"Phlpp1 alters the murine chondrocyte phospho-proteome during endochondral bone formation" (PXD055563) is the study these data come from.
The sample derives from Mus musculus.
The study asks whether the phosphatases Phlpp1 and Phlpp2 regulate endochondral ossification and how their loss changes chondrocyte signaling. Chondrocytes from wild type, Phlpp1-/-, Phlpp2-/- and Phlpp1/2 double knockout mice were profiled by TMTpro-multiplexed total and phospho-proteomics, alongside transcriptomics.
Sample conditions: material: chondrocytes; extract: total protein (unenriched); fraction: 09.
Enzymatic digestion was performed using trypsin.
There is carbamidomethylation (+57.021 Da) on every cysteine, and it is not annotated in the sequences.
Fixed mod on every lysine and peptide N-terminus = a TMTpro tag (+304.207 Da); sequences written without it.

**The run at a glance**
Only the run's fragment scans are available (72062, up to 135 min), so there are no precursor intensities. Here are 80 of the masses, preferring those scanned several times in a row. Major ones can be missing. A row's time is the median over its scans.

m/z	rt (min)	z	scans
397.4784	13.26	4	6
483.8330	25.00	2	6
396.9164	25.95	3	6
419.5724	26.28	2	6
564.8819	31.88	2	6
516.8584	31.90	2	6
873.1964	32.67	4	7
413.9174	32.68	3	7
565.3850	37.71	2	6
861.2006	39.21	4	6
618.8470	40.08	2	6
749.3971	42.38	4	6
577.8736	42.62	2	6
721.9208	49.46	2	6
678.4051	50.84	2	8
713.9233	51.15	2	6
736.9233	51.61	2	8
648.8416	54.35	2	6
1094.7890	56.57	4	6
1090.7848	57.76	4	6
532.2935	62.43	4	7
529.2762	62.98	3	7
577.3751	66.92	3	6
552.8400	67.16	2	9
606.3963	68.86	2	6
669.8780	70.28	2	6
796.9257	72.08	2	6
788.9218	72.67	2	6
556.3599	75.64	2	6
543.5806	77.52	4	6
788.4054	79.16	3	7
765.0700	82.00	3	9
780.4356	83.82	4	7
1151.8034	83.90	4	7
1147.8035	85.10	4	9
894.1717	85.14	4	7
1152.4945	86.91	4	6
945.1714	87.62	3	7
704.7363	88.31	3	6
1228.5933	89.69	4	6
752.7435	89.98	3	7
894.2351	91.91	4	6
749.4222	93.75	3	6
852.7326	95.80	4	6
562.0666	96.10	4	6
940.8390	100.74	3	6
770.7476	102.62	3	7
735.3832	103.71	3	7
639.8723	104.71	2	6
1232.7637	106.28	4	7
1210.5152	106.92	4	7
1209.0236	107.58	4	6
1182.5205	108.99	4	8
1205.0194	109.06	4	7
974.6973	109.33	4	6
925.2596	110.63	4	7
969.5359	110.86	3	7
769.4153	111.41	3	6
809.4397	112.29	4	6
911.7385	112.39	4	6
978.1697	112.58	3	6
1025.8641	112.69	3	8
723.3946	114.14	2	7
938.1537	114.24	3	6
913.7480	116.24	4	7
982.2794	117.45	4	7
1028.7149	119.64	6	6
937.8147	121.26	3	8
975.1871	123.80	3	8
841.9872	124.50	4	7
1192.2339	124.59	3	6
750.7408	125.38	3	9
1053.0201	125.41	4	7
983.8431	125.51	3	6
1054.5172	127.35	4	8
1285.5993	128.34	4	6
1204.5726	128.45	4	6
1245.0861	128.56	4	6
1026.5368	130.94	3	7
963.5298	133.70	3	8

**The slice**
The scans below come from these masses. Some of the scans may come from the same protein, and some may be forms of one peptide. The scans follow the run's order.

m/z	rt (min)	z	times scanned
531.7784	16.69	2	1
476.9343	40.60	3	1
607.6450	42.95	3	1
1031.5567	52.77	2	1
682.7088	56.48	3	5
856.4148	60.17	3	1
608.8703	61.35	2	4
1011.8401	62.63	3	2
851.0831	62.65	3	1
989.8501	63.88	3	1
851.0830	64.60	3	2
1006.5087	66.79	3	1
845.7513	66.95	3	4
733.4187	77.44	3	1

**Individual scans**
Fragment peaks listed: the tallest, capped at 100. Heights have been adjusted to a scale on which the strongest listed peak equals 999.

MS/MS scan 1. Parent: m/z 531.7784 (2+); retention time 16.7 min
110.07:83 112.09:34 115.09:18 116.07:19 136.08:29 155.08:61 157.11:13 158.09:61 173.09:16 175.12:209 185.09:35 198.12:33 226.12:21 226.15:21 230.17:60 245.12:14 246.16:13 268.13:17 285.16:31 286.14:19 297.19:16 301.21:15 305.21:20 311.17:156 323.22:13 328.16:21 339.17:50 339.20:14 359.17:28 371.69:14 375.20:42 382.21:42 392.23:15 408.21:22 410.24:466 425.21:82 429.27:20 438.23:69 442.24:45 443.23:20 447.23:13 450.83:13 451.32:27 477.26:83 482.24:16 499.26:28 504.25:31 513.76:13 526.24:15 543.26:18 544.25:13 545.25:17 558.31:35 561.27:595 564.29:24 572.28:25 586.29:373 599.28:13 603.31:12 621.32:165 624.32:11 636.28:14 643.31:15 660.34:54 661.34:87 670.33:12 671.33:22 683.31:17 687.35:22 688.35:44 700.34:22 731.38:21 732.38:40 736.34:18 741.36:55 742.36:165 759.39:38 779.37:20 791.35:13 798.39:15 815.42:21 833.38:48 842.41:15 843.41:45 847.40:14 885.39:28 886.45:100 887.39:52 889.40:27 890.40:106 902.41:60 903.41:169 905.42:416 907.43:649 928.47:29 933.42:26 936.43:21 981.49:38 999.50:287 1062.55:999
Identified fragments: 175.12 y1 +R; 442.24 y4 +PP[Oxidation]G; 499.26 y5 +G; 586.29 y6 +S; 477.26 b2 +GD; 564.29 b3 +S; 621.32 b4 +G; 157.11 y1-H2O; 158.09 y1-NH3; 328.16 y3-NH3; 425.21 y4-NH3; 482.24 y5-NH3; 683.31 y7-H2O; 603.31 b4-H2O; 1062.55 parent; 112.09 imm(R-NH3); 305.21 tag ion
Candidate peptides:
1. GDSGPP[Oxidation]GR (55%)
Protein: Collagen alpha-1(II) chain (Col2a1, P28481), if the peptide is right

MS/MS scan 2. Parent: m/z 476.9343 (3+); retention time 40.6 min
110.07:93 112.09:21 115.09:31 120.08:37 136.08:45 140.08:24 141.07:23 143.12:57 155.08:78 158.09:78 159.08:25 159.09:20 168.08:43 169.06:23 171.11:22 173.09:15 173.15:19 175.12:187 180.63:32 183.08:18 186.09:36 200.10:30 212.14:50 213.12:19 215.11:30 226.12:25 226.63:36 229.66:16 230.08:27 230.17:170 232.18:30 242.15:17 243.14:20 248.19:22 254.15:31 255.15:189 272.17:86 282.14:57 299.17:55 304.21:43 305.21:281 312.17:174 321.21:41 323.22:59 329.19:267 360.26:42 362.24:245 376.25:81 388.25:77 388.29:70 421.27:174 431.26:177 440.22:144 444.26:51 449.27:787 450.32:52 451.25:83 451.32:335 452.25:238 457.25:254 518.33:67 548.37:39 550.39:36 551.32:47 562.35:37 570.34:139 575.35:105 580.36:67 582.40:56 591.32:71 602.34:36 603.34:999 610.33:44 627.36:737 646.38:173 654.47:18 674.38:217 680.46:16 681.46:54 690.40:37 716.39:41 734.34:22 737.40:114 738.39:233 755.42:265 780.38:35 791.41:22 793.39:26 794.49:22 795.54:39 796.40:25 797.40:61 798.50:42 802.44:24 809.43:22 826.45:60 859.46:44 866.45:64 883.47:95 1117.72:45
Identified fragments: 175.12 y1 +R; 272.17 y2 +P; 329.19 y3 +G; 457.25 y4 +Q; 570.34 y5 +L; 627.36 y6 +G; 755.42 y7 +Q; 826.45 y8 +A; 883.47 y9 +G; 362.24 b1 +G; 449.27 b2 +S; 603.34 b4 +PG; 674.38 b5 +A; 802.44 b6 +Q; 859.46 b7 +G; 158.09 y1-NH3; 255.15 y2-NH3; 312.17 y3-NH3; 440.22 y4-NH3; 610.33 y6-NH3; 738.39 y7-NH3; 809.43 y8-NH3; 866.45 y9-NH3; 431.26 b2-H2O; 421.27 a2; 518.33 a3; 575.35 a4; 646.38 a5; 143.12 internal GL-CO; 155.08 internal PG; 171.11 internal GL; 186.09 internal QG; 200.10 internal AQ; 226.12 internal PGA; 242.15 internal LQ; 299.17 internal QGL; 112.09 imm(R-NH3); 305.21 tag ion
Candidate peptides:
1. GSPGAQGLQGPR (99%)
Protein: Collagen alpha-1(II) chain (Col2a1, P28481)

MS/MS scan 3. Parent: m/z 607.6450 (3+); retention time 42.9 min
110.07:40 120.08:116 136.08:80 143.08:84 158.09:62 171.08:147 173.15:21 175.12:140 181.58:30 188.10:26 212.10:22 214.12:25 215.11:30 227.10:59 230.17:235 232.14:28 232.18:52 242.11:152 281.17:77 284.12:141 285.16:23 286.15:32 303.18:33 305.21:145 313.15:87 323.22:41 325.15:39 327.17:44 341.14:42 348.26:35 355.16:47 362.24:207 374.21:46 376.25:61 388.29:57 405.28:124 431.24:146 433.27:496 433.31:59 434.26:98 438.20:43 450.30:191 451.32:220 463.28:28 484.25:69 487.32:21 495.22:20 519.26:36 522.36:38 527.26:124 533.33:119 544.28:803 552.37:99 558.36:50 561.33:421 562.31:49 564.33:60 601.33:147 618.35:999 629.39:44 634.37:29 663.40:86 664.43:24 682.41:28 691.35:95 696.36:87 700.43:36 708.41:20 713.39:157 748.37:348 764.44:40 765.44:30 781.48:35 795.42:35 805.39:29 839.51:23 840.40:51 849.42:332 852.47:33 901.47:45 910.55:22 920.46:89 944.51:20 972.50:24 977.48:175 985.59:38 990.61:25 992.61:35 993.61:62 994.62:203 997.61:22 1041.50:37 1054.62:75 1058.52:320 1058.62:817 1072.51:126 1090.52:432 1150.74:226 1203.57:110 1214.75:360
Identified fragments: 175.12 y1 +R; 232.14 y2 +G; 303.18 y3 +A; 374.21 y4 +A; 431.24 y5 +G; 544.28 y6 +P[Oxidation]; 691.35 y7 +F; 748.37 y8 +G; 849.42 y9 +T; 920.46 y10 +A; 977.48 y11 +G; 1090.52 y12 +P[Oxidation]; 1203.57 y13 +P[Oxidation]; 362.24 b1 +G; 433.27 b2 +A; 561.33 b3 +Q; 618.35 b4 +G; 901.47 b7 +P[Oxidation]P[Oxidation]G; 972.50 b8 +A; 158.09 y1-NH3; 215.11 y2-NH3; 286.15 y3-NH3; 527.26 y6-NH3; 1072.51 y12-H2O; 601.33 b4-NH3; 713.39 b5-H2O; 405.28 a2; 533.33 a3; 944.51 a8; 143.08 internal AA; 171.08 internal GP[Oxidation]; 227.10 internal P[Oxidation]P[Oxidation]; 242.11 internal P[Oxidation]GA; 284.12 internal GP[Oxidation]P[Oxidation]; 313.15 internal P[Oxidation]GAA; 341.14 internal GP[Oxidation]P[Oxidation]G; 355.16 internal P[Oxidation]P[Oxidation]GA; 120.08 imm(F); 305.21 tag ion
Candidate peptides:
1. GAQGP[Oxidation]P[Oxidation]GATGFP[Oxidation]GAAGR (90%)
Protein: Collagen alpha-1(II) chain (Col2a1, P28481)

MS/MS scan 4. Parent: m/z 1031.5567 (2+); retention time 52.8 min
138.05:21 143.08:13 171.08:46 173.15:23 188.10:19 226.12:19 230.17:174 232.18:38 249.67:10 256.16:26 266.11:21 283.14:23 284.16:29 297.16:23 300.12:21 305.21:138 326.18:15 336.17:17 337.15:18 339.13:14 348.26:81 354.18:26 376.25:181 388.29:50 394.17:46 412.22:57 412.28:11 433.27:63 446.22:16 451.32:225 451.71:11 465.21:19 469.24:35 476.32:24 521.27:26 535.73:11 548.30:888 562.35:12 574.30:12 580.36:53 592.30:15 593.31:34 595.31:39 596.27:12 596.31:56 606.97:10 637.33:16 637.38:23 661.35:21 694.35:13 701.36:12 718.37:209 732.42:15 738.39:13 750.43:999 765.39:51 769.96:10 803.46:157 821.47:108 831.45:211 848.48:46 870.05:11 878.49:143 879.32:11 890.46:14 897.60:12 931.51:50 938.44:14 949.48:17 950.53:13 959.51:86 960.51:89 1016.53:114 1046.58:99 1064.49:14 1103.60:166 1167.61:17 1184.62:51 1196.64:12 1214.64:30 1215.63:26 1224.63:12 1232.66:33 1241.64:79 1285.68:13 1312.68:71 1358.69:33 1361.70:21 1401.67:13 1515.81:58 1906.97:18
Identified fragments: 451.32 y1 +K; 580.36 y2 +E; 637.38 y3 +G; 750.43 y4 +P[Oxidation]; 821.47 y5 +A; 878.49 y6 +G; 1046.58 y8 +PA; 1103.60 y9 +G; 376.25 b1 +A; 433.27 b2 +G; 548.30 b3 +D; 661.35 b4 +P[Oxidation]; 718.37 b5 +G; 831.45 b6 +L; 959.51 b7 +Q; 1016.53 b8 +G; 1184.62 b10 +PA; 1241.64 b11 +G; 1312.68 b12 +A; 562.35 y2-H2O; 732.42 y4-H2O; 803.46 y5-H2O; 931.51 y7-H2O; 348.26 a1; 143.08 internal P[Oxidation]G-CO; 171.08 internal P[Oxidation]G; 226.12 internal GPA; 283.14 internal QGP; 284.16 internal P[Oxidation]GL; 297.16 internal PAGA; 300.12 internal P[Oxidation]GE; 354.18 internal QGPA; 412.22 internal P[Oxidation]GLQ; 469.24 internal P[Oxidation]GLQG; 305.21 tag ion; 960.51 b7 M+1
Candidate peptides:
1. AGDP[Oxidation]GLQGPAGAP[Oxidation]GEK (90%)
Protein: Collagen alpha-1(II) chain (Col2a1, P28481)

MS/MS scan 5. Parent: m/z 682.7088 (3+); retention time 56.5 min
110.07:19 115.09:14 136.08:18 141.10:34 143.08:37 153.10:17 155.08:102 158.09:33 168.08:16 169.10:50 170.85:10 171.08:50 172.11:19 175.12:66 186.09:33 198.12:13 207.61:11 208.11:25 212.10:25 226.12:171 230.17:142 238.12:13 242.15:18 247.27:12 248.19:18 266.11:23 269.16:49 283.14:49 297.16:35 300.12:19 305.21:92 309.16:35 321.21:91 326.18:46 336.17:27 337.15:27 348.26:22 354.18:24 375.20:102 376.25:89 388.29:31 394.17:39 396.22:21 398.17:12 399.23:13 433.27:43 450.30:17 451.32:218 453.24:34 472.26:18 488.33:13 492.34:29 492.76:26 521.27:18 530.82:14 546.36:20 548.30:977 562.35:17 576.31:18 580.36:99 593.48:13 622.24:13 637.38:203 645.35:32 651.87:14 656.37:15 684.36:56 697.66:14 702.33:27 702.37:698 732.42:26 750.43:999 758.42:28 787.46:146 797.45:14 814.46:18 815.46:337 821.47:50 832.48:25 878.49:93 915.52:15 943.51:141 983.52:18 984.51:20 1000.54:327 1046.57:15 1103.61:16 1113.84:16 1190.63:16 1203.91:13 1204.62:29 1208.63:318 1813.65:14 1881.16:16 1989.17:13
Relative to scan 4, this peptide measures about 15.99 Da lighter. Recurring here: scan 4's b3, y1, y2, y3, y4, y5, y6 and y8. Shifted by that mass: that scan's b4 to 645.35, b5 to 702.37, b6 to 815.46, b7 to 943.51, b8 to 1000.54.
Identified fragments: 451.32 y1 +K; 580.36 y2 +E; 637.38 y3 +G; 750.43 y4 +P[Oxidation]; 821.47 y5 +A; 878.49 y6 +G; 1046.57 y8 +PA; 376.25 b1 +A; 433.27 b2 +G; 548.30 b3 +D; 645.35 b4 +P; 702.37 b5 +G; 815.46 b6 +L; 943.51 b7 +Q; 1000.54 b8 +G; 562.35 y2-H2O; 732.42 y4-H2O; 684.36 b5-H2O; 797.45 b6-H2O; 1208.63 b11-NH3; 348.26 a1; 787.46 a6; 915.52 a7; 141.10 internal PA-CO; 143.08 internal P[Oxidation]G-CO; 155.08 internal PG; 158.09 internal QG-CO; 169.10 internal PA; 171.08 internal P[Oxidation]G; 186.09 internal QG; 226.12 internal GPA; 242.15 internal LQ; 283.14 internal QGP; 297.16 internal PAGA; 300.12 internal P[Oxidation]GE; 354.18 internal QGPA; 396.22 internal PGLQ; 453.24 internal PGLQG; 305.21 tag ion
Candidate peptides:
1. AGDPGLQGPAGAP[Oxidation]GEK (90%)
Protein: Collagen alpha-1(II) chain (Col2a1, P28481)

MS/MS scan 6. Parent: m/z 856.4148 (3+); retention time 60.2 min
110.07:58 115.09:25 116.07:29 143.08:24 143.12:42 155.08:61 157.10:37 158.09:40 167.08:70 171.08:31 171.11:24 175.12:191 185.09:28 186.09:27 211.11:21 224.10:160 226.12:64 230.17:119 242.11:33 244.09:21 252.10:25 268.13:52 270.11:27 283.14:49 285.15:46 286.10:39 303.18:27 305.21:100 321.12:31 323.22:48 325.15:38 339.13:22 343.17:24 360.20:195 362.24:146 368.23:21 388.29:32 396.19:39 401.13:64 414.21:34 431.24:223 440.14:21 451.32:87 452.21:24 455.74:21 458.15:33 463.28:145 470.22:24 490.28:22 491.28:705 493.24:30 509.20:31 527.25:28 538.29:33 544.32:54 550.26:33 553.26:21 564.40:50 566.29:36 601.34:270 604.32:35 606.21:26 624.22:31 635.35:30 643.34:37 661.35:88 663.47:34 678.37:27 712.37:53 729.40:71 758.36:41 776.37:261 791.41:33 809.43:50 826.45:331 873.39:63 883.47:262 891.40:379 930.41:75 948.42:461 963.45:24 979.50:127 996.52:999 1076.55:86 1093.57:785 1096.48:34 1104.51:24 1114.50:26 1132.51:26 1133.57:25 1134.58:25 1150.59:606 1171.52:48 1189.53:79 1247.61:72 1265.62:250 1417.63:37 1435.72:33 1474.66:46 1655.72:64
Identified fragments: 175.12 y1 +R; 303.18 y2 +Q; 360.20 y3 +G; 431.24 y4 +A; 544.32 y5 +L; 601.34 y6 +G; 729.40 y7 +Q; 826.45 y8 +P; 883.47 y9 +G; 996.52 y10 +P[Oxidation]; 1093.57 y11 +P; 1150.59 y12 +G; 1265.62 y13 +D; 1435.72 y15 +GL; 362.24 b1 +G; 491.28 b2 +E; 604.32 b3 +P[Oxidation]; 661.35 b4 +G; 776.37 b5 +D; 891.40 b6 +D; 948.42 b7 +G; 1132.51 b9 +PS; 1189.53 b10 +G; 1417.63 b12 +LD; 1474.66 b13 +G; 158.09 y1-NH3; 343.17 y3-NH3; 414.21 y4-NH3; 712.37 y7-NH3; 809.43 y8-NH3; 979.50 y10-NH3; 1076.55 y11-NH3; 1133.57 y12-NH3; 1247.61 y13-H2O; 643.34 b4-H2O; 758.36 b5-H2O; 873.39 b6-H2O; 930.41 b7-H2O; 1114.50 b9-H2O; 1171.52 b10-H2O; 463.28 a2; 1104.51 a9; 143.08 internal P[Oxidation]G-CO; 143.12 internal GL-CO; 155.08 internal GP; 157.10 internal PS-CO; 167.08 internal PS-H2O; 171.08 internal P[Oxidation]G; 171.11 internal GL; 185.09 internal PS; 186.09 internal QG; 211.11 internal PP[Oxidation]; 224.10 internal GPS-H2O; 226.12 internal PQ; 242.11 internal GPS; 268.13 internal GPP[Oxidation]; 270.11 internal DGP; 283.14 internal GPQ; 286.10 internal P[Oxidation]GD; 396.19 internal P[Oxidation]GPQ; 401.13 internal P[Oxidation]GDD; 458.15 internal P[Oxidation]GDDG; 470.22 internal PSGLD; 493.24 internal PP[Oxidation]GPQ; 527.25 internal PSGLDG; 550.26 internal PP[Oxidation]GPQG; 566.29 internal P[Oxidation]GPQGL; 305.21 tag ion
Candidate peptides:
1. GEP[Oxidation]GDDGPSGLDGPP[Oxidation]GPQGLAGQR (90%)
Protein: Collagen alpha-1(II) chain (Col2a1, P28481)

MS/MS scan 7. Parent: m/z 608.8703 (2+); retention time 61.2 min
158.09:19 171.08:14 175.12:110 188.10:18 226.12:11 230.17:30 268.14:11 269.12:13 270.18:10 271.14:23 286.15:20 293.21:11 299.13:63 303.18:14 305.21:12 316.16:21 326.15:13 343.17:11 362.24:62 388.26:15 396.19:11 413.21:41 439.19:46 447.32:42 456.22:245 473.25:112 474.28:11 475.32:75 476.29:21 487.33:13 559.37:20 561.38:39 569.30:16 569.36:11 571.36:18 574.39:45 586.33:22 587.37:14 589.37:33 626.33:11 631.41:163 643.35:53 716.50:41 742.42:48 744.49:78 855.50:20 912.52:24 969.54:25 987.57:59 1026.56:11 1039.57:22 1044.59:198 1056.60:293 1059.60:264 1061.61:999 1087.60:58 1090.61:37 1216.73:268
Identified fragments: 175.12 y1 +R; 303.18 y2 +Q; 473.25 y4 +P[Oxidation]G; 586.33 y5 +L; 643.35 y6 +G; 742.42 y7 +V; 855.50 y8 +I; 362.24 b1 +G; 475.32 b2 +I; 574.39 b3 +V; 631.41 b4 +G; 744.49 b5 +L; 158.09 y1-NH3; 286.15 y2-NH3; 343.17 y3-NH3; 456.22 y4-NH3; 569.30 y5-NH3; 626.33 y6-NH3; 447.32 a2; 716.50 a5; 1216.73 parent; 270.18 internal IVG; 299.13 internal P[Oxidation]GQ; 305.21 tag ion
Candidate peptides:
1. GIVGLP[Oxidation]GQR (75%)
Protein: Collagen alpha-1(II) chain (Col2a1, P28481), if the peptide is right

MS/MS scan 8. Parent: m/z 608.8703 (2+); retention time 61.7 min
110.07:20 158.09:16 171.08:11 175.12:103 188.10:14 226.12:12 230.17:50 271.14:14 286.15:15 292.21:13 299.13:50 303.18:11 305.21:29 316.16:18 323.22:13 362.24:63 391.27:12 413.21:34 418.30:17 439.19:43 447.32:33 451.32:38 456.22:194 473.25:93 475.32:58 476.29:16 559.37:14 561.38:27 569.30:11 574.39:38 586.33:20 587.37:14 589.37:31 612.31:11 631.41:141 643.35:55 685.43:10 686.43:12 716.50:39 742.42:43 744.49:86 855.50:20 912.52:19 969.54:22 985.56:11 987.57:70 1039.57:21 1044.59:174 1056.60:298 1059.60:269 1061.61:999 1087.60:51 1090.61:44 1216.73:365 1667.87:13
Identified fragments: 175.12 y1 +R; 303.18 y2 +Q; 473.25 y4 +P[Oxidation]G; 586.33 y5 +L; 643.35 y6 +G; 742.42 y7 +V; 855.50 y8 +I; 362.24 b1 +G; 475.32 b2 +I; 574.39 b3 +V; 631.41 b4 +G; 744.49 b5 +L; 158.09 y1-NH3; 286.15 y2-NH3; 456.22 y4-NH3; 569.30 y5-NH3; 447.32 a2; 716.50 a5; 1216.73 parent; 299.13 internal P[Oxidation]GQ; 305.21 tag ion
Candidate peptides:
1. GIVGLP[Oxidation]GQR (75%)
Protein: Collagen alpha-1(II) chain (Col2a1, P28481), if the peptide is right

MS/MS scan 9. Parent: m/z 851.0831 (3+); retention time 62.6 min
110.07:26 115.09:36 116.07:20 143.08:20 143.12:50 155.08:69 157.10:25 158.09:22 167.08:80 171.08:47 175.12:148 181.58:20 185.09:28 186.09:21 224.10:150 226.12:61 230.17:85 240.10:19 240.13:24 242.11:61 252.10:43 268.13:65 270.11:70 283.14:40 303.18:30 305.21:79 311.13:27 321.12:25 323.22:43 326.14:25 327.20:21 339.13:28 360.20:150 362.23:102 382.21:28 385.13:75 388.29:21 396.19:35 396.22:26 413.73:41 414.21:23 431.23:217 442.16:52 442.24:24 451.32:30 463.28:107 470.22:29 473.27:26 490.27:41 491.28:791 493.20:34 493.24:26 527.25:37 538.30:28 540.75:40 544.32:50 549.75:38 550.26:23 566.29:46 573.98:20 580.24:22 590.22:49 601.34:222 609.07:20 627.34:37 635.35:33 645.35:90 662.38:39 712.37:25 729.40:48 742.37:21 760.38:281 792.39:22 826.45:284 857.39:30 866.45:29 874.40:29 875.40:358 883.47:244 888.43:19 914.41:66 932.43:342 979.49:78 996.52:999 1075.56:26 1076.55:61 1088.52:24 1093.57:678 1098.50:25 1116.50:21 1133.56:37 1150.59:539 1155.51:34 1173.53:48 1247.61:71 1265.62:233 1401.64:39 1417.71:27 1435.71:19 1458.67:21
Compared with scan 6, the neutral mass is about 16.00 Da lighter. The peaks in common include scan 6's y7, y8, y9, y10, y11, y12, y13 and y15. Moved by the same mass: scan 6's b4 to 645.35, b5 to 760.38, b6 to 875.40, b7 to 932.43, b9 to 1116.50.
Identified fragments: 175.12 y1 +R; 303.18 y2 +Q; 360.20 y3 +G; 431.23 y4 +A; 544.32 y5 +L; 601.34 y6 +G; 729.40 y7 +Q; 826.45 y8 +P; 413.73 y8^2+; 883.47 y9 +G; 442.24 y9^2+; 996.52 y10 +P[Oxidation]; 1093.57 y11 +P; 1150.59 y12 +G; 1265.62 y13 +D; 1435.71 y15 +GL; 362.23 b1 +G; 491.28 b2 +E; 645.35 b4 +PG; 760.38 b5 +D; 875.40 b6 +D; 932.43 b7 +G; 1116.50 b9 +PS; 1173.53 b10 +G; 1401.64 b12 +LD; 1458.67 b13 +G; 158.09 y1-NH3; 414.21 y4-NH3; 712.37 y7-NH3; 866.45 y9-NH3; 979.49 y10-NH3; 1076.55 y11-NH3; 1133.56 y12-NH3; 1247.61 y13-H2O; 1417.71 y15-H2O; 473.27 b2-H2O; 627.34 b4-H2O; 742.37 b5-H2O; 857.39 b6-H2O; 914.41 b7-H2O; 1098.50 b9-H2O; 1155.51 b10-H2O; 463.28 a2; 1088.52 a9; 143.08 internal P[Oxidation]G-CO; 155.08 internal PG; 157.10 internal PS-CO; 167.08 internal PS-H2O; 171.08 internal P[Oxidation]G; 185.09 internal PS; 186.09 internal QG; 224.10 internal GPS-H2O; 226.12 internal PQ; 242.11 internal GPS; 268.13 internal GPP[Oxidation]; 270.11 internal PGD; 283.14 internal GPQ; 385.13 internal PGDD; 396.19 internal P[Oxidation]GPQ; 396.22 internal PQGL; 442.16 internal PGDDG; 470.22 internal PSGLD; 493.24 internal PP[Oxidation]GPQ; 527.25 internal PSGLDG; 550.26 internal PP[Oxidation]GPQG; 566.29 internal P[Oxidation]GPQGL; 305.21 tag ion
Candidate peptides:
1. GEPGDDGPSGLDGPP[Oxidation]GPQGLAGQR (90%)
Protein: Collagen alpha-1(II) chain (Col2a1, P28481)

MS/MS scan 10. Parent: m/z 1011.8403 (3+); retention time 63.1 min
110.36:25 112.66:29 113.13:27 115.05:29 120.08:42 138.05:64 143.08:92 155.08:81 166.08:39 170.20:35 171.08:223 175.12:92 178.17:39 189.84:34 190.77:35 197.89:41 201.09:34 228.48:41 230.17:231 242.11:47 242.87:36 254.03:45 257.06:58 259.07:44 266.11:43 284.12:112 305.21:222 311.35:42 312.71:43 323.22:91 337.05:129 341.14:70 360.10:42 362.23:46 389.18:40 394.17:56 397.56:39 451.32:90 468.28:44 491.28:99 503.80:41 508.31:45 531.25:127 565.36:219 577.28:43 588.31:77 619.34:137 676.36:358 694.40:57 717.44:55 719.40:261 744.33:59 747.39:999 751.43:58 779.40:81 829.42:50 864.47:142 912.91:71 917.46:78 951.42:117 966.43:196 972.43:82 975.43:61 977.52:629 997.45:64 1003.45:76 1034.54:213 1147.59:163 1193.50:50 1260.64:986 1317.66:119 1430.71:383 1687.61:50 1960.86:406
Identified fragments: 451.32 y1 +K; 565.36 y3 +GG; 694.40 y4 +E; 751.43 y5 +G; 864.47 y6 +P[Oxidation]; 977.52 y7 +P[Oxidation]; 1034.54 y8 +G; 1147.59 y9 +P[Oxidation]; 1260.64 y10 +P[Oxidation]; 1317.66 y11 +G; 1430.71 y12 +P[Oxidation]; 362.23 b1 +G; 491.28 b2 +E; 619.34 b3 +Q; 676.36 b4 +G; 747.39 b5 +A; 917.46 b7 +P[Oxidation]G; 719.40 a5; 143.08 internal P[Oxidation]G-CO; 155.08 internal GP; 171.08 internal P[Oxidation]G; 242.11 internal GAP[Oxidation]; 284.12 internal P[Oxidation]GP[Oxidation]; 341.14 internal GP[Oxidation]P[Oxidation]G; 389.18 internal PSGF; 120.08 imm(F); 305.21 tag ion
Candidate peptides:
1. GEQGAP[Oxidation]GPSGFQGLP[Oxidation]GP[Oxidation]P[Oxidation]GP[Oxidation]P[Oxidation]GEGGK (70%)
Protein: Collagen alpha-1(II) chain (Col2a1, P28481), if the peptide is right

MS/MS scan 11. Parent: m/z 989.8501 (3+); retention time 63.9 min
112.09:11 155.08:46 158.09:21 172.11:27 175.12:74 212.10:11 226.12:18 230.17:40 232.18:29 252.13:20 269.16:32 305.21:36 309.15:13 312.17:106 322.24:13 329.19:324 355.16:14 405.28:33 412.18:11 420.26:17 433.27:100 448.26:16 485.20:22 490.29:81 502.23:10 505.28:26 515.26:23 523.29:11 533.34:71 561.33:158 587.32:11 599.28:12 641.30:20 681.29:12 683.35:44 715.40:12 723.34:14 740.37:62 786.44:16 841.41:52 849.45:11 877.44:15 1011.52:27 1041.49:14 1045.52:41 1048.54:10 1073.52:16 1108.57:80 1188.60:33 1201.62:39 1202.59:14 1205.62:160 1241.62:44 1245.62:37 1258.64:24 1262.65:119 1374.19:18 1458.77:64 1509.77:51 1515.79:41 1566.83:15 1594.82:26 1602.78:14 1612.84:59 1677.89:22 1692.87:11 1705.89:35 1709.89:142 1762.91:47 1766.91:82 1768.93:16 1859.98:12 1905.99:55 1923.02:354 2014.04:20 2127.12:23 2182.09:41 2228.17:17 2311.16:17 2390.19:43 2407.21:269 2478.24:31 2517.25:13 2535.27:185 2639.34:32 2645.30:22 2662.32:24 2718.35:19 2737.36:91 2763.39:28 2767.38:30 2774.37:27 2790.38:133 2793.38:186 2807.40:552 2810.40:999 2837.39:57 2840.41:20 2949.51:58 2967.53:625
Identified fragments: 175.12 y1 +R; 329.19 y3 +PG; 515.26 y5 +GE; 683.35 y7 +PA; 740.37 y8 +G; 841.41 y9 +T; 1011.52 y11 +GL; 1108.57 y12 +P; 1205.62 y13 +P; 1262.65 y14 +G; 1458.77 y16 +PV; 1515.79 y17 +G; 1612.84 y18 +P; 1709.89 y19 +P; 1766.91 y20 +G; 1923.02 y21 +R; 2182.09 y24 +SGD; 2407.21 y27 +PGA; 2478.24 y28 +A; 2535.27 y29 +G; 433.27 b1 +Q; 490.29 b2 +G; 561.33 b3 +A; 715.40 b5 +PG; 786.44 b6 +A; 1045.52 b9 +SGD; 1201.62 b10 +R; 1258.64 b11 +G; 1509.77 b14 +PPG; 1705.89 b16 +PV; 1762.91 b17 +G; 1859.98 b18 +P; 2014.04 b20 +PG; 2127.12 b21 +L; 2228.17 b22 +T; 2639.34 b27; 158.09 y1-NH3; 312.17 y3-NH3; 723.34 y8-NH3; 1188.60 y13-NH3; 1245.62 y14-NH3; 1594.82 y18-H2O; 1692.87 y19-NH3; 1905.99 y21-NH3; 2390.19 y27-NH3; 2517.25 y29-H2O; 1241.62 b11-NH3; 405.28 a1; 533.34 a3; 1677.89 a16; 2967.53 parent; 155.08 internal PG; 226.12 internal GAP; 252.13 internal GPP; 309.15 internal GPPG; 355.16 internal PAGE; 448.26 internal PPGPV; 485.20 internal PGASGD; 505.28 internal PPGPVG; 523.29 internal PPGLTG; 112.09 imm(R-NH3); 305.21 tag ion
Candidate peptides:
1. QGAPGASGDRGPPGPVGPPGLTGPAGEPGR (99%)
Protein: Collagen alpha-1(II) chain (Col2a1, P28481)

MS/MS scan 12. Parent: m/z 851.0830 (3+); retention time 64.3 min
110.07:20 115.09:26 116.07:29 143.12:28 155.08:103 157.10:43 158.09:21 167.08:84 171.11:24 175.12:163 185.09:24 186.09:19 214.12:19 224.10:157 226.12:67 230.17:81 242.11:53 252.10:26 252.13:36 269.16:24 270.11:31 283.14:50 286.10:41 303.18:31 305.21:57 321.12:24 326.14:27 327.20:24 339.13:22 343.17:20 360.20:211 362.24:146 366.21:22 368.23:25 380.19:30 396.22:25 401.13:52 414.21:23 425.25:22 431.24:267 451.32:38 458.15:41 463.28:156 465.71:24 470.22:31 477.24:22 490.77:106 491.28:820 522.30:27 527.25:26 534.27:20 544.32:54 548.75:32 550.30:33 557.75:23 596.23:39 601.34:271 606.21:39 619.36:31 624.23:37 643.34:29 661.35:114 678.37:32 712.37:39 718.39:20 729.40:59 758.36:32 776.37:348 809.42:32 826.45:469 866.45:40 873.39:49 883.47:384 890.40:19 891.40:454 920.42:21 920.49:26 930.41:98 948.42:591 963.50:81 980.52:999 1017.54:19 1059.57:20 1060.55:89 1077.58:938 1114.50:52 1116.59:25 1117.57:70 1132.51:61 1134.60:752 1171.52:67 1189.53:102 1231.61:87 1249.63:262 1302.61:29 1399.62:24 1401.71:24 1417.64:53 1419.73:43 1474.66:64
Same precursor as scan 9, but 2 min later. A modification may sit on another residue here, which would move the fragments between the two sites. Recurring here: that scan's y2, y3, y4, y5, y6, y7, y8 and y9.
Identified fragments: 175.12 y1 +R; 303.18 y2 +Q; 360.20 y3 +G; 431.24 y4 +A; 544.32 y5 +L; 601.34 y6 +G; 729.40 y7 +Q; 826.45 y8 +P; 883.47 y9 +G; 980.52 y10 +P; 490.77 y10^2+; 1077.58 y11 +P; 1134.60 y12 +G; 1249.63 y13 +D; 1419.73 y15 +GL; 362.24 b1 +G; 491.28 b2 +E; 661.35 b4 +P[Oxidation]G; 776.37 b5 +D; 891.40 b6 +D; 948.42 b7 +G; 1132.51 b9 +PS; 1189.53 b10 +G; 1302.61 b11 +L; 1417.64 b12 +D; 1474.66 b13 +G; 158.09 y1-NH3; 343.17 y3-NH3; 414.21 y4-NH3; 712.37 y7-NH3; 809.42 y8-NH3; 866.45 y9-NH3; 963.50 y10-NH3; 1060.55 y11-NH3; 1117.57 y12-NH3; 1231.61 y13-H2O; 1401.71 y15-H2O; 643.34 b4-H2O; 758.36 b5-H2O; 873.39 b6-H2O; 930.41 b7-H2O; 1114.50 b9-H2O; 1171.52 b10-H2O; 1399.62 b12-H2O; 463.28 a2; 920.42 a7; 143.12 internal GL-CO; 155.08 internal GP; 157.10 internal PS-CO; 167.08 internal PS-H2O; 171.11 internal GL; 185.09 internal PS; 186.09 internal QG; 224.10 internal GPS-H2O; 226.12 internal PQ; 242.11 internal GPS; 252.13 internal GPP; 270.11 internal DGP; 283.14 internal GPQ; 286.10 internal P[Oxidation]GD; 380.19 internal PGPQ; 396.22 internal PQGL; 401.13 internal P[Oxidation]GDD; 458.15 internal P[Oxidation]GDDG; 470.22 internal PSGLD; 477.24 internal PPGPQ; 527.25 internal PSGLDG; 534.27 internal PPGPQG; 550.30 internal PGPQGL; 305.21 tag ion
Candidate peptides:
1. GEP[Oxidation]GDDGPSGLDGPPGPQGLAGQR (75%)
Protein: Collagen alpha-1(II) chain (Col2a1, P28481), if the peptide is right

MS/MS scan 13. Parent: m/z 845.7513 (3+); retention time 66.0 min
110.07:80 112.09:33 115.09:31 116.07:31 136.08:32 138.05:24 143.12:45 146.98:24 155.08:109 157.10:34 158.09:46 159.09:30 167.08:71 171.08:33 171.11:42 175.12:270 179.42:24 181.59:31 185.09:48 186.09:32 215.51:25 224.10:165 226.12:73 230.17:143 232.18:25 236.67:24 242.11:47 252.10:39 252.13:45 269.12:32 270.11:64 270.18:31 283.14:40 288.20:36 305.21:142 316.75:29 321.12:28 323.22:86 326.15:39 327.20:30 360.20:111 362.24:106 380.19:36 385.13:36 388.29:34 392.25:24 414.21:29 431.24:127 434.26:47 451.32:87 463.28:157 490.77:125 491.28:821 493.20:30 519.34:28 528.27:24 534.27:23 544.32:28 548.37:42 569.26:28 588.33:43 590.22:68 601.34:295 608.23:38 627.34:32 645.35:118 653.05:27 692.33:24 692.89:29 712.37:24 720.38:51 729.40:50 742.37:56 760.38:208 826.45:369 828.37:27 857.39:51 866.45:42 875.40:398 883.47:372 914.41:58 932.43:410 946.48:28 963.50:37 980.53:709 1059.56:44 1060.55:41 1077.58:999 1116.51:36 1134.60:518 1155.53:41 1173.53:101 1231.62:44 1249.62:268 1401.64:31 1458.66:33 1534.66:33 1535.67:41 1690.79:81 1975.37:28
Against scan 9, this peptide measures about 16.00 Da lighter. Shared peaks include scan 9's y1, y3, y4, y5, y6, y7, y8 and y9. Moved by the same mass: that scan's y10 to 980.53, y11 to 1077.58, y12 to 1134.60, y13 to 1249.62.
Identified fragments: 175.12 y1 +R; 360.20 y3 +GQ; 431.24 y4 +A; 544.32 y5 +L; 601.34 y6 +G; 729.40 y7 +Q; 826.45 y8 +P; 883.47 y9 +G; 980.53 y10 +P; 490.77 y10^2+; 1077.58 y11 +P; 1134.60 y12 +G; 1249.62 y13 +D; 362.24 b1 +G; 491.28 b2 +E; 588.33 b3 +P; 645.35 b4 +G; 760.38 b5 +D; 875.40 b6 +D; 932.43 b7 +G; 1116.51 b9 +PS; 1173.53 b10 +G; 1401.64 b12 +LD; 1458.66 b13 +G; 158.09 y1-NH3; 414.21 y4-NH3; 712.37 y7-NH3; 866.45 y9-NH3; 963.50 y10-NH3; 1060.55 y11-NH3; 1231.62 y13-H2O; 627.34 b4-H2O; 742.37 b5-H2O; 857.39 b6-H2O; 914.41 b7-H2O; 1155.53 b10-H2O; 463.28 a2; 143.12 internal GL-CO; 155.08 internal PG; 157.10 internal PS-CO; 167.08 internal PS-H2O; 171.11 internal GL; 185.09 internal PS; 186.09 internal QG; 224.10 internal GPS-H2O; 226.12 internal PQ; 242.11 internal GPS; 252.13 internal GPP; 270.11 internal PGD; 283.14 internal GPQ; 380.19 internal PGPQ; 385.13 internal PGDD; 534.27 internal PPGPQG; 112.09 imm(R-NH3); 305.21 tag ion
Candidate peptides:
1. GEPGDDGPSGLDGPPGPQGLAGQR (99%)
Protein: Collagen alpha-1(II) chain (Col2a1, P28481)

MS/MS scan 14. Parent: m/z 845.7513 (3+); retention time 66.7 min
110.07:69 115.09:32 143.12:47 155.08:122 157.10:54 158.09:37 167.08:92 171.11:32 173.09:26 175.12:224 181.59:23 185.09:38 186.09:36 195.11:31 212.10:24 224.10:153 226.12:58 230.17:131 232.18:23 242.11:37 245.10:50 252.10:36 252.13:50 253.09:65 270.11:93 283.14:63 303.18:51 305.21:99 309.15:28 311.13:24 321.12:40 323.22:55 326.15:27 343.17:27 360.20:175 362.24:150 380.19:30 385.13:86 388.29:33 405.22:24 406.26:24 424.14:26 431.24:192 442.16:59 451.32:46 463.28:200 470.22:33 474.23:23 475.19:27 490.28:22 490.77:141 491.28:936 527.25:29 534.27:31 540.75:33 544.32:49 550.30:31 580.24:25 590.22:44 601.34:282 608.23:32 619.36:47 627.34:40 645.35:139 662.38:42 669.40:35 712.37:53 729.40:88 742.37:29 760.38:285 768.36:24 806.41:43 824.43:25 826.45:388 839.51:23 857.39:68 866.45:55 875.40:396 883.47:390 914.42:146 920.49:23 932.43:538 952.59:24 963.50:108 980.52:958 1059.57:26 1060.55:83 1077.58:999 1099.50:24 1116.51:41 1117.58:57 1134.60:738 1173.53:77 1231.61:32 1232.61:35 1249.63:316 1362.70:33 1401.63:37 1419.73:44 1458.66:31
The same precursor as scan 13. The peaks in common include scan 13's y7, y8, y9, y10, y10^2+, y11, y12 and y13.
Identified fragments: 175.12 y1 +R; 303.18 y2 +Q; 360.20 y3 +G; 431.24 y4 +A; 544.32 y5 +L; 601.34 y6 +G; 729.40 y7 +Q; 826.45 y8 +P; 883.47 y9 +G; 980.52 y10 +P; 490.77 y10^2+; 1077.58 y11 +P; 1134.60 y12 +G; 1249.63 y13 +D; 1362.70 y14 +L; 1419.73 y15 +G; 362.24 b1 +G; 491.28 b2 +E; 645.35 b4 +PG; 760.38 b5 +D; 875.40 b6 +D; 932.43 b7 +G; 1116.51 b9 +PS; 1173.53 b10 +G; 1401.63 b12 +LD; 1458.66 b13 +G; 158.09 y1-NH3; 343.17 y3-NH3; 712.37 y7-NH3; 405.22 y8-NH3^2+; 866.45 y9-NH3; 963.50 y10-NH3; 1060.55 y11-NH3; 1117.58 y12-NH3; 1231.61 y13-H2O; 1232.61 y13-NH3; 627.34 b4-H2O; 742.37 b5-H2O; 857.39 b6-H2O; 914.42 b7-H2O; 463.28 a2; 143.12 internal GL-CO; 155.08 internal PG; 157.10 internal PS-CO; 167.08 internal PS-H2O; 171.11 internal GL; 185.09 internal PS; 186.09 internal QG; 195.11 internal PP; 224.10 internal GPS-H2O; 226.12 internal PQ; 242.11 internal GPS; 252.13 internal GPP; 270.11 internal PGD; 283.14 internal GPQ; 309.15 internal GPPG; 380.19 internal PGPQ; 385.13 internal PGDD; 442.16 internal PGDDG; 470.22 internal PSGLD; 527.25 internal PSGLDG; 534.27 internal PPGPQG; 550.30 internal PGPQGL; 305.21 tag ion
Candidate peptides:
1. GEPGDDGPSGLDGPPGPQGLAGQR (99%)
Protein: Collagen alpha-1(II) chain (Col2a1, P28481)

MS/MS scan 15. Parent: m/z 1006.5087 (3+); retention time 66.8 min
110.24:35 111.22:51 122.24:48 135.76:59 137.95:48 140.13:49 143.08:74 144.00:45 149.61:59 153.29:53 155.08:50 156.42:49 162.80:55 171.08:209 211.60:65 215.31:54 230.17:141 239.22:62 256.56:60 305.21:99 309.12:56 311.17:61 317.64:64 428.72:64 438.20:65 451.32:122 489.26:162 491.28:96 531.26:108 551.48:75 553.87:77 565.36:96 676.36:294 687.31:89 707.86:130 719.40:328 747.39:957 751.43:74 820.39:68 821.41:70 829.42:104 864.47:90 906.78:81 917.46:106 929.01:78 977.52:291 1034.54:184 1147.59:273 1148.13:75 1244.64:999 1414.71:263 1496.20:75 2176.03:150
Identified fragments: 451.32 y1 +K; 565.36 y3 +GG; 751.43 y5 +GE; 864.47 y6 +P[Oxidation]; 977.52 y7 +P[Oxidation]; 489.26 y7^2+; 1034.54 y8 +G; 1147.59 y9 +P[Oxidation]; 1244.64 y10 +P; 1414.71 y12 +P[Oxidation]G; 707.86 y12^2+; 491.28 b2 +GE; 676.36 b4 +QG; 747.39 b5 +A; 917.46 b7 +P[Oxidation]G; 719.40 a5; 143.08 internal P[Oxidation]G-CO; 155.08 internal GP; 171.08 internal P[Oxidation]G; 438.20 internal P[Oxidation]GPP[Oxidation]G; 305.21 tag ion
Candidate peptides:
1. GEQGAP[Oxidation]GPSGFQGLP[Oxidation]GPP[Oxidation]GP[Oxidation]P[Oxidation]GEGGK (70%)
Protein: Collagen alpha-1(II) chain (Col2a1, P28481), if the peptide is right

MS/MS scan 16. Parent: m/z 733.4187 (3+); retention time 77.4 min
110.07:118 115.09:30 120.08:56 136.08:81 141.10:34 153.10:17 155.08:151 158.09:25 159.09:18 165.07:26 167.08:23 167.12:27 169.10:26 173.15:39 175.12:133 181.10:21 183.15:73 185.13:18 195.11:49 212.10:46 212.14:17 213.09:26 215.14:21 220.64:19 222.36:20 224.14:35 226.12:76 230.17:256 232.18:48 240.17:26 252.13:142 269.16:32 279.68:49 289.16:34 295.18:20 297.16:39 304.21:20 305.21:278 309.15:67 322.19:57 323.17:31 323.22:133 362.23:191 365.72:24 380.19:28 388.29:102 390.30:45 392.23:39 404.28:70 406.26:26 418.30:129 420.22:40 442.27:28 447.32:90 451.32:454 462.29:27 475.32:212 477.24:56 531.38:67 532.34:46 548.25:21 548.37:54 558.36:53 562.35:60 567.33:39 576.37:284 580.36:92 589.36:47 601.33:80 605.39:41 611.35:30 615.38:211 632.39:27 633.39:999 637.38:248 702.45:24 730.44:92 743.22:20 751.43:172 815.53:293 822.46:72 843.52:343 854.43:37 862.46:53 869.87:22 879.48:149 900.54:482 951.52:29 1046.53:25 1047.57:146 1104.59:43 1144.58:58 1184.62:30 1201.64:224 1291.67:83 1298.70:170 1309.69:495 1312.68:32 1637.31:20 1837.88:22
Identified fragments: 451.32 y1 +K; 580.36 y2 +E; 637.38 y3 +G; 751.43 y4 +N; 822.46 y5 +A; 879.48 y6 +G; 1047.57 y8 +PA; 1104.59 y9 +G; 1201.64 y10 +P; 601.33 y10^2+; 1298.70 y11 +P; 862.46 y16^2+; 362.23 b1 +G; 475.32 b2 +L; 576.37 b3 +T; 633.39 b4 +G; 730.44 b5 +P; 843.52 b6 +I; 900.54 b7 +G; 562.35 y2-H2O; 1184.62 y10-NH3; 558.36 b3-H2O; 615.38 b4-H2O; 447.32 a2; 548.37 a3; 605.39 a4; 702.45 a5; 815.53 a6; 141.10 internal PA-CO; 155.08 internal GP; 167.12 internal PP-CO; 169.10 internal PA; 195.11 internal PP; 215.14 internal LT; 226.12 internal GPA; 252.13 internal GPP; 297.16 internal PAGA; 309.15 internal GPPG; 323.17 internal PGPA; 380.19 internal PGPAG; 420.22 internal PPGPA; 477.24 internal PPGPAG; 305.21 tag ion
Candidate peptides:
1. GLTGPIGPPGPAGANGEK (99%)
Protein: Collagen alpha-1(II) chain (Col2a1, P28481)

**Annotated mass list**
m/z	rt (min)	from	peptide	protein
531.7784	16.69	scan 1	GDSGPP[Oxidation]GR (uncertain)	Col2a1, if the peptide is right
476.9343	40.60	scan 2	GSPGAQGLQGPR	Col2a1
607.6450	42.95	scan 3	GAQGP[Oxidation]P[Oxidation]GATGFP[Oxidation]GAAGR	Col2a1
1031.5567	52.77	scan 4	AGDP[Oxidation]GLQGPAGAP[Oxidation]GEK	Col2a1
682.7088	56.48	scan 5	AGDPGLQGPAGAP[Oxidation]GEK	Col2a1
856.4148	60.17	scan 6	GEP[Oxidation]GDDGPSGLDGPP[Oxidation]GPQGLAGQR	Col2a1
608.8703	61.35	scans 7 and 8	GIVGLP[Oxidation]GQR (uncertain)	Col2a1, if the peptide is right
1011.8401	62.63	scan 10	GEQGAP[Oxidation]GPSGFQGLP[Oxidation]GP[Oxidation]P[Oxidation]GP[Oxidation]P[Oxidation]GEGGK (uncertain)	Col2a1, if the peptide is right
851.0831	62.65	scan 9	GEPGDDGPSGLDGPP[Oxidation]GPQGLAGQR	Col2a1
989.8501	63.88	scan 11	QGAPGASGDRGPPGPVGPPGLTGPAGEPGR	Col2a1
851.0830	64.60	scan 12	GEP[Oxidation]GDDGPSGLDGPPGPQGLAGQR (uncertain)	Col2a1, if the peptide is right
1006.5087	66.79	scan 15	GEQGAP[Oxidation]GPSGFQGLP[Oxidation]GPP[Oxidation]GP[Oxidation]P[Oxidation]GEGGK (uncertain)	Col2a1, if the peptide is right
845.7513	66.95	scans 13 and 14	GEPGDDGPSGLDGPPGPQGLAGQR	Col2a1
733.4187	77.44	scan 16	GLTGPIGPPGPAGANGEK	Col2a1

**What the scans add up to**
- Scans 2, 3, 4, 5, 6, 9, 11, 13, 14 and 16: 6 peptides of Collagen alpha-1(II) chain (Col2a1, P28481). These scans cover residues 708-719, 786-803, 888-904, 941-980 and 1007-1036 of its 1487 residues. Scans 1, 7, 8, 10, 12 and 15 may belong here too.